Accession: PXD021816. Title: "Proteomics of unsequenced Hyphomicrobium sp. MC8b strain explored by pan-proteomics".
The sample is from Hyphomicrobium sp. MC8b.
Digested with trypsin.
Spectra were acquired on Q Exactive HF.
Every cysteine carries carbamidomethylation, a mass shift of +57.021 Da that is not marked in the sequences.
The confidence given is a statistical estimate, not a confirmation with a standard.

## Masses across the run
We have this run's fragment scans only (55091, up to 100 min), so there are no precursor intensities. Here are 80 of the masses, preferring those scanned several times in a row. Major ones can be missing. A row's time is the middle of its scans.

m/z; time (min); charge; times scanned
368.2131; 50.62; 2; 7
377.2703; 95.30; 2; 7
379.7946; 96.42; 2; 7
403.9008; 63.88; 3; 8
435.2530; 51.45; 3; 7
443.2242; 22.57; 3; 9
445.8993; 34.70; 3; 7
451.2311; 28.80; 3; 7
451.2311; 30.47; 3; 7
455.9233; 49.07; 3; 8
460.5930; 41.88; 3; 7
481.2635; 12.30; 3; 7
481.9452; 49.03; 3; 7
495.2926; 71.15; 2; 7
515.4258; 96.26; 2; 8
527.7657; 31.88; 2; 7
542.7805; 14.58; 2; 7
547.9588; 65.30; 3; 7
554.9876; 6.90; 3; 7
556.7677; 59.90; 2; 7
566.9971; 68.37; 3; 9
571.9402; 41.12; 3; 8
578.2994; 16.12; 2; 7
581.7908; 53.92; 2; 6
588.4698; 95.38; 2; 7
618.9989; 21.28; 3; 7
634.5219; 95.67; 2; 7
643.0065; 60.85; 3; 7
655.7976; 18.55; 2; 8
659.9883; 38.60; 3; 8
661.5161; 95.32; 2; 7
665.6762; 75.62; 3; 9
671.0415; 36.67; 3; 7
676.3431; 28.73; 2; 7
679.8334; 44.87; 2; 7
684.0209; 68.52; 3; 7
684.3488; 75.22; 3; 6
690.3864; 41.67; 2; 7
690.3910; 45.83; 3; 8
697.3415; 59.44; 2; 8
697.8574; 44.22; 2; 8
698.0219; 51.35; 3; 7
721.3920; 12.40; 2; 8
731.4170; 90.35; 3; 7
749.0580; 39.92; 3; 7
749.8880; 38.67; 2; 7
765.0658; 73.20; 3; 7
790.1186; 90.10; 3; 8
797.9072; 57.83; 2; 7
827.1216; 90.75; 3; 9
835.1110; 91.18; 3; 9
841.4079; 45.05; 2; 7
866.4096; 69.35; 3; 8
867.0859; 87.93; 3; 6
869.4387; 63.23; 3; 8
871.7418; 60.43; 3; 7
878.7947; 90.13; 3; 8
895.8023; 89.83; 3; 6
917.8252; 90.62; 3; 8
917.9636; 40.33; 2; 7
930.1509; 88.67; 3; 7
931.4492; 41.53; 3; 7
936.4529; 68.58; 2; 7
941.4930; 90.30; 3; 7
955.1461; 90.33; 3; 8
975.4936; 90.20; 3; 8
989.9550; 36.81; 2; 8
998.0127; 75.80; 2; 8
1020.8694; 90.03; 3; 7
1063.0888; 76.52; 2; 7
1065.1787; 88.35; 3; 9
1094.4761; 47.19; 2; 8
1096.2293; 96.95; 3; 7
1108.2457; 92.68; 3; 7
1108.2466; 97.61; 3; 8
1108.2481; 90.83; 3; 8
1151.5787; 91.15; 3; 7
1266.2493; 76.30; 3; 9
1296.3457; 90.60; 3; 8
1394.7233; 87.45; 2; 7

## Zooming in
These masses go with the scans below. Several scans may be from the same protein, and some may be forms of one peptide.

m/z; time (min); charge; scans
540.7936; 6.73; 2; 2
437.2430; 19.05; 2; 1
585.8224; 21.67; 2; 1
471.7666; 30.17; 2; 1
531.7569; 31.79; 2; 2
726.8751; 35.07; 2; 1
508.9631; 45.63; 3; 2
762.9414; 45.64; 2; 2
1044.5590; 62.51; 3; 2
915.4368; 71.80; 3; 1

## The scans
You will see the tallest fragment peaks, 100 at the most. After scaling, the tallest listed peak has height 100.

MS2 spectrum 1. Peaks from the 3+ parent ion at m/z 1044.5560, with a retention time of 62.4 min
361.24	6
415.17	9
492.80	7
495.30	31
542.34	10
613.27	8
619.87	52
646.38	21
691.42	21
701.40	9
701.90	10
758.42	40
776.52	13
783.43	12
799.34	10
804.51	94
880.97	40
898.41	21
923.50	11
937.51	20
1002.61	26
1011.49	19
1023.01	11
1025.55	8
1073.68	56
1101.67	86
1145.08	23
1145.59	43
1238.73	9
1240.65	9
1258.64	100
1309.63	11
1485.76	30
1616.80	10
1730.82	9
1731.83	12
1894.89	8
Suggested sequence: RQPIPVLPTVHYNMGGIPTNYHGEVLTK (99%)
Annotated peaks:
y3+	361.24
y6+	646.38
y7+	783.43
y11+	1258.64
y14+	1485.76
y15+	1616.80
y16+	1730.82
b4+	495.30
b6+	691.42
b7+	804.51
b9+	1002.61
b10+	1101.67
b11+	1238.73
b11++	619.87
b12++	701.40
b13++	758.42
b16++	880.97
b17++	937.51
y11-H2O+	1240.65
b9-H2O++	492.80
b10-H2O++	542.34
a7+	776.52
a10+	1073.68
internal HYN	415.17
internal PTNYH	613.27
b12++ isotope	701.90
y16+ isotope	1731.83

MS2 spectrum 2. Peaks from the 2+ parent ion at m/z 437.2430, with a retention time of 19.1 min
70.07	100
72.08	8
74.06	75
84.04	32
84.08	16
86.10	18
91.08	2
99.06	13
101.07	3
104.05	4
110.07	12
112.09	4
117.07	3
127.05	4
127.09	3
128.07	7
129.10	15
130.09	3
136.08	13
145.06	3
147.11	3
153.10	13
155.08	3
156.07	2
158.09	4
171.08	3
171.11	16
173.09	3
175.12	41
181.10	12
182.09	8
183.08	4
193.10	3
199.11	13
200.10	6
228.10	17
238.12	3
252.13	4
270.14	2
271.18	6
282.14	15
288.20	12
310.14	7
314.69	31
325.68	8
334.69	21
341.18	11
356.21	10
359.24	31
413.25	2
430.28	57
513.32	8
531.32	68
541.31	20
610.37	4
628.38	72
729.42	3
Suggested sequence: GSTPTAALR (99%)
Annotated peaks:
y1+	175.12
y2+	288.20
y3+	359.24
y4+	430.28
y5+	531.32
y6+	628.38
y6++	314.69
y7+	729.42
b2+	145.06
y1-NH3+	158.09
y2-NH3+	271.18
y4-NH3+	413.25
y6-H2O+	610.37
y7-H2O++	356.21
b2-H2O+	127.05
b3-H2O+	228.10
a2+	117.07
internal TA-H2O	155.08
internal TP-CO	171.11
internal TA	173.09
internal TP-H2O	181.10
internal TP	199.11
internal PTA-H2O	252.13
internal PTA	270.14
internal PTAA	341.18
imm. P	70.07
imm. T	74.06
imm. L/I	86.10
imm. R-NH3	112.09

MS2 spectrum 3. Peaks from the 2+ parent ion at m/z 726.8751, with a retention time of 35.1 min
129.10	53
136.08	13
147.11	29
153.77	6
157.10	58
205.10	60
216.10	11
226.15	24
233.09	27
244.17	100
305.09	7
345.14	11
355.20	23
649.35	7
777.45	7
Suggested sequence: TMTNEVKYIEPK (90%)
Annotated peaks:
y1+	147.11
y2+	244.17
y6+	777.45
b2+	233.09
y1-H2O+	129.10
y2-H2O+	226.15
y3-H2O+	355.20
a2+	205.10
internal TN	216.10
internal TNE	345.14
imm. Y	136.08

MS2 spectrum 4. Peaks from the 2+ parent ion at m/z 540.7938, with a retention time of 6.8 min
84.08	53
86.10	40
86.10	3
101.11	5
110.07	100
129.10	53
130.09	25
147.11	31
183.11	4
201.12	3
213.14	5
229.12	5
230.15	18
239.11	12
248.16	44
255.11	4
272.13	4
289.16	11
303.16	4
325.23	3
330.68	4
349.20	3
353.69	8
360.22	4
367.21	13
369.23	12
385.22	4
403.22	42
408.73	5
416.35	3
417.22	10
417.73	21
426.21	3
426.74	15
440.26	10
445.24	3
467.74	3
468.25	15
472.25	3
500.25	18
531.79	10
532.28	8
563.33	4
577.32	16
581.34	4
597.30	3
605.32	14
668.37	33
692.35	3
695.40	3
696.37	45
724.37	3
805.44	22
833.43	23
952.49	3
Suggested sequence: IDDRPVHTK (98%)
Annotated peaks:
y1+	147.11
y2+	248.16
y3+	385.22
y5+	581.34
y6++	369.23
y7++	426.74
b2+	229.12
b4+	500.25
b5+	597.30
b6+	696.37
b7+	833.43
b7++	417.22
b8++	467.74
y1-H2O+	129.10
y1-NH3+	130.09
y2-H2O+	230.15
y3-H2O+	367.21
y5-H2O+	563.33
y6-H2O++	360.22
y7-H2O++	417.73
a2+	201.12
a4+	472.25
a6+	668.37
a7+	805.44
precursor-H2O++	531.79
precursor-NH3++	532.28
internal HT	239.11
internal DR	272.13
imm. K-NH3	84.08
imm. L/I	86.10
imm. K	101.11
imm. H	110.07

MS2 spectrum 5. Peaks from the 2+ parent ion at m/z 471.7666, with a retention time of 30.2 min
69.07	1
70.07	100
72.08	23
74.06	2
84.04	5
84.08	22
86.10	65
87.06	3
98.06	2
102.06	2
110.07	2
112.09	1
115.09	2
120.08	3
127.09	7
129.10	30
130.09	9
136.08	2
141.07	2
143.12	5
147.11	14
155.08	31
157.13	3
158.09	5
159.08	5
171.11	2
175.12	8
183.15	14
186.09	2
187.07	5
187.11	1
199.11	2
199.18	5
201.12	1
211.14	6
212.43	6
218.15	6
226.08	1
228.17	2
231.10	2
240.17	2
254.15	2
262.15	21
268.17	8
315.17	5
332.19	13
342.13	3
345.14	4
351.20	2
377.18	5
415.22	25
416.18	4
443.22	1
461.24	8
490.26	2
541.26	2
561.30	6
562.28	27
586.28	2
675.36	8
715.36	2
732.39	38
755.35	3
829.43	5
Suggested sequence: LPGITENAK (99%)
Annotated peaks:
y1+	147.11
y2+	218.15
y3+	332.19
y4+	461.24
y5+	562.28
y6+	675.36
y7+	732.39
y8+	829.43
y8++	415.22
b2+	211.14
b3+	268.17
y1-H2O+	129.10
y1-NH3+	130.09
y2-NH3+	201.12
y3-NH3+	315.17
y4-H2O+	443.22
y7-NH3+	715.36
a2+	183.15
a3+	240.17
internal PG-CO	127.09
internal GI-CO	143.12
internal PG	155.08
internal NA-CO	158.09
internal GI	171.11
internal NA	186.09
internal TE	231.10
internal TEN	345.14
internal TENA	416.18
imm. P	70.07
imm. T	74.06
imm. E-H2O	84.04
imm. K-NH3	84.08
imm. L/I	86.10
imm. N	87.06
imm. E	102.06

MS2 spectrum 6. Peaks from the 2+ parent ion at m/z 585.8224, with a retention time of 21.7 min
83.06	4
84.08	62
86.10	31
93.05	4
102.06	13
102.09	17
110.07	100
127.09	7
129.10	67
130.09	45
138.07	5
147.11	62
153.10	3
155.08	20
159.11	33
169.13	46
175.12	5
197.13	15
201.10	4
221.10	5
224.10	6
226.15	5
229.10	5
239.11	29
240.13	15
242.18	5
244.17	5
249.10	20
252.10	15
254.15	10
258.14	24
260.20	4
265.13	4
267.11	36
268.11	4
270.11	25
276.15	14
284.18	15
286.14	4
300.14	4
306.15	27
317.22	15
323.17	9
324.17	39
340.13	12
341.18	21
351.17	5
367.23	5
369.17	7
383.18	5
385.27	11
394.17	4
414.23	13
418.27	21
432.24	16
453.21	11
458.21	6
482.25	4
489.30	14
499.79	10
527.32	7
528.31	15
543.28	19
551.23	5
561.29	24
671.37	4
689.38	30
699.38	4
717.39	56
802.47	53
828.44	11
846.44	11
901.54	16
Suggested sequence: DGPVLKEGVEK (99%)
Annotated peaks:
y1+	147.11
y2+	276.15
y4+	432.24
y5+	561.29
y6+	689.38
y7+	802.47
y8+	901.54
y9++	499.79
y10++	528.31
b3+	270.11
b4+	369.17
b5+	482.25
y1-H2O+	129.10
y1-NH3+	130.09
y2-H2O+	258.14
y4-H2O+	414.23
y5-H2O+	543.28
y6-H2O+	671.37
b3-H2O+	252.10
b4-H2O+	351.17
a4+	341.18
internal GPV	254.15
internal EGV	286.14
internal GPVL	367.23
imm. K-NH3	84.08
imm. L/I	86.10
imm. E	102.06
Another precursor seems to contribute: SVHEPMATGLK/2 at m/z 585.30, with y2+ 260.20, y3+ 317.22, b3+ 324.17, y4+ 418.27, b4+ 453.21, y5+ 489.30, y7+ 717.39, y8+ 846.44

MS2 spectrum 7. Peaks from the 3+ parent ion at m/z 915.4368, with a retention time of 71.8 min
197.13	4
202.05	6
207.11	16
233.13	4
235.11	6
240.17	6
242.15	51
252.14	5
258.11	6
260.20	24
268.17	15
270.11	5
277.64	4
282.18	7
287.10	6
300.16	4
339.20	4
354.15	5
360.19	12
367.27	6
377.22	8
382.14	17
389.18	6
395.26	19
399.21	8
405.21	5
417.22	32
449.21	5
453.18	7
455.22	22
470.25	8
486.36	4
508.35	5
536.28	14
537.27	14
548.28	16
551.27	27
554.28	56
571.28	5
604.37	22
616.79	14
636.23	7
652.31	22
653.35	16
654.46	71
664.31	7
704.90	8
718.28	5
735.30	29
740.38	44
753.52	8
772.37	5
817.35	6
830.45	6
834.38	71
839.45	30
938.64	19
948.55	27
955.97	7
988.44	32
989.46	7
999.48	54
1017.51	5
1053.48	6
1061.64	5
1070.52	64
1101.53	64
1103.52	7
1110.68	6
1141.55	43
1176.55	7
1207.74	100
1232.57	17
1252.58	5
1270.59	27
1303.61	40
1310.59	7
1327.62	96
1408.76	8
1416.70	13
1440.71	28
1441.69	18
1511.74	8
Suggested sequence: DGNPDHVVPGLMAIGEAACVSVHGANR as its M+1 isotope (90%)
Annotated peaks:
y3+	360.19
y4+	417.22
y5+	554.28
y5++	277.64
y6+	653.35
y7+	740.38
y8+	839.45
y9+	999.48
y10+	1070.52
y11+	1141.55
y11++	571.28
y12+	1270.59
y13+	1327.62
y13++	664.31
y14+	1440.71
y15+	1511.74
b3+	287.10
b6+	636.23
b7+	735.30
b8+	834.38
b10+	988.44
b11+	1101.53
b11++	551.27
b12+	1232.57
b12++	616.79
b13+	1303.61
b13++	652.31
b14+	1416.70
y4-H2O+	399.21
y10-NH3+	1053.48
y12-H2O+	1252.58
y13-NH3+	1310.59
b7-NH3+	718.28
b8-NH3+	817.35
internal VP	197.13
internal AIG	242.15
internal GEA	258.11
internal PGL	268.17
internal IGE	300.16
internal PDHV	449.21
internal PGLMA	470.25
internal PDHVV	548.28

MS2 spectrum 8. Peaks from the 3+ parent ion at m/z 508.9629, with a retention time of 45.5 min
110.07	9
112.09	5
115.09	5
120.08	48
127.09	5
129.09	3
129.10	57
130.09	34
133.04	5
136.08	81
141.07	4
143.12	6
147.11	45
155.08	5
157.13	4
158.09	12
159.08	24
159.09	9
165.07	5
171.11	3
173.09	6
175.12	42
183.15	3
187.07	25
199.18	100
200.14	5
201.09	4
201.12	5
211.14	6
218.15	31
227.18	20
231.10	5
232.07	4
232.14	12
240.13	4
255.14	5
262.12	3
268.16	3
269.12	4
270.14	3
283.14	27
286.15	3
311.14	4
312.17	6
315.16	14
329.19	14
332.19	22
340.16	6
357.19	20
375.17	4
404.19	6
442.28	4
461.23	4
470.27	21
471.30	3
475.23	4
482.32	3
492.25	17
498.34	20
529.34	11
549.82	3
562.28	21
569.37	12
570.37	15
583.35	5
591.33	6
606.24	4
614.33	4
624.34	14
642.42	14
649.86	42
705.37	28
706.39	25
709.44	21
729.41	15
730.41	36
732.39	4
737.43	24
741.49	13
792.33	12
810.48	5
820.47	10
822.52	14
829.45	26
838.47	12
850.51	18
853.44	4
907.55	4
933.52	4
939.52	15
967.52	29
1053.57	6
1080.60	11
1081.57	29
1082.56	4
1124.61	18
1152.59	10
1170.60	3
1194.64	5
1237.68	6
Against scan 5, this peptide measures about 582.35 Da heavier. Shared peaks include that scan's y1+, y2+, y3+, y4+, y5+ and y7+. Shifted by that mass, divided by the ion's charge: that scan's b3+ to 850.51 (b8+ here), y8++ to 706.39 (y13++ here).
Suggested sequence: ILAERLPGITENAK (99%)
Annotated peaks:
y1+	147.11
y2+	218.15
y3+	332.19
y4+	461.23
y5+	562.28
y7+	732.39
y10++	549.82
y11++	614.33
y12++	649.86
y13++	706.39
b2+	227.18
b5+	583.35
b8+	850.51
y1-H2O+	129.10
y1-NH3+	130.09
y2-H2O+	200.14
y2-NH3+	201.12
y3-NH3+	315.16
a2+	199.18
a8+	822.52
internal LPG	268.16
internal AER	357.19
internal LAER	470.27
imm. R-NH3	112.09

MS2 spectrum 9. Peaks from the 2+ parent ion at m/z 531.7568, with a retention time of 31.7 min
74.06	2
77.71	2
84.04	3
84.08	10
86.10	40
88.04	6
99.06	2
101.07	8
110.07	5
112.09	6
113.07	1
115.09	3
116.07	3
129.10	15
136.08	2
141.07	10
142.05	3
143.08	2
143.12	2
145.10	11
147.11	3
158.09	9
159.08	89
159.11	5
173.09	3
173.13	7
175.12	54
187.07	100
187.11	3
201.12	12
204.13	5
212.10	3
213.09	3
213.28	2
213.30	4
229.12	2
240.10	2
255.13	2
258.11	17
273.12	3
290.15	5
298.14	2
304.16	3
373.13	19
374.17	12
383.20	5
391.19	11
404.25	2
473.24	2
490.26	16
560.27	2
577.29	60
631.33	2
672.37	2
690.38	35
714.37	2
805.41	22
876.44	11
Suggested sequence: DAADISVTDR (99%)
Annotated peaks:
y1+	175.12
y2+	290.15
y3+	391.19
y4+	490.26
y5+	577.29
y6+	690.38
y7+	805.41
y8+	876.44
b2+	187.07
b3+	258.11
b4+	373.13
y1-NH3+	158.09
y2-NH3+	273.12
y3-NH3+	374.17
y4-NH3+	473.24
y5-NH3+	560.27
y6-H2O+	672.37
b3-H2O+	240.10
a1+	88.04
a2+	159.08
internal AA-CO	115.09
internal AA	143.08
internal SV-CO	159.11
internal IS-CO	173.13
internal SV	187.11
internal IS	201.12
internal DI	229.12
imm. T	74.06
imm. L/I	86.10
imm. R-NH3	112.09

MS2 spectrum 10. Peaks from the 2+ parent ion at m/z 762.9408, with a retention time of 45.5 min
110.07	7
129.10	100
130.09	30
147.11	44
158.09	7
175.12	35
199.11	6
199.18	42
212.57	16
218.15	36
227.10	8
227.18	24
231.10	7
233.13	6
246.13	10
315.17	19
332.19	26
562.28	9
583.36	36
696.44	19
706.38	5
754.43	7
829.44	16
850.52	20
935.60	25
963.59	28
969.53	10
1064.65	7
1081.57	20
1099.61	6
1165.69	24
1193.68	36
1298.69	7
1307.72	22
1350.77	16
Same neutral mass as scan 8, in a different charge state and at about the same time. The peaks in common include scan 8's b2+, b5+, b8+, y1+, y2+, y3+ and y5+.
Suggested sequence: ILAERLPGITENAK (99%)
Annotated peaks:
y1+	147.11
y2+	218.15
y3+	332.19
y5+	562.28
y8+	829.44
y12+	1298.69
b2+	227.18
b5+	583.36
b6+	696.44
b8+	850.52
b9+	963.59
b10+	1064.65
b11+	1193.68
b12+	1307.72
y1-H2O+	129.10
y1-NH3+	130.09
y3-NH3+	315.17
a2+	199.18
a9+	935.60
a11+	1165.69
precursor-NH3++	754.43
internal TE	231.10

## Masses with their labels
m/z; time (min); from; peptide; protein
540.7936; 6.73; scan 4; IDDRPVHTK; Succinate dehydrogenase flavoprotein subunit (A0A1I7NSN5)
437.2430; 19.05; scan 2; GSTPTAALR; Succinate dehydrogenase flavoprotein subunit (A0A1I7NSN5)
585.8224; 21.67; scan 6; DGPVLKEGVEK; Succinate dehydrogenase flavoprotein subunit (A0A1I7NSN5)
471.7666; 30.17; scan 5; LPGITENAK; Succinate dehydrogenase flavoprotein subunit (A0A1I7NSN5)
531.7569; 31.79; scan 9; DAADISVTDR; Succinate dehydrogenase flavoprotein subunit (A0A1I7NSN5)
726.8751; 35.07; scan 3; TMTNEVKYIEPK; Succinate dehydrogenase flavoprotein subunit (A0A1I7NSN5)
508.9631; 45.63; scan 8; ILAERLPGITENAK; Succinate dehydrogenase flavoprotein subunit (A0A1I7NSN5)
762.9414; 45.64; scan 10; ILAERLPGITENAK; Succinate dehydrogenase flavoprotein subunit (A0A1I7NSN5)
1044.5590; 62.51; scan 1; RQPIPVLPTVHYNMGGIPTNYHGEVLTK; Succinate dehydrogenase flavoprotein subunit (A0A1I7NSN5)
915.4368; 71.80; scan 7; DGNPDHVVPGLMAIGEAACVSVHGANR as its M+1 isotope; a variant or close relative of Succinate dehydrogenase flavoprotein subunit (A0A1I7NSN5)

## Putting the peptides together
- Scans 1, 2, 3, 4, 5, 6, 7, 8, 9 and 10: 9 peptides of Succinate dehydrogenase flavoprotein subunit (SAMN04488557_3287, A0A1I7NSN5, Hyphomicrobium facile) or of its close relatives.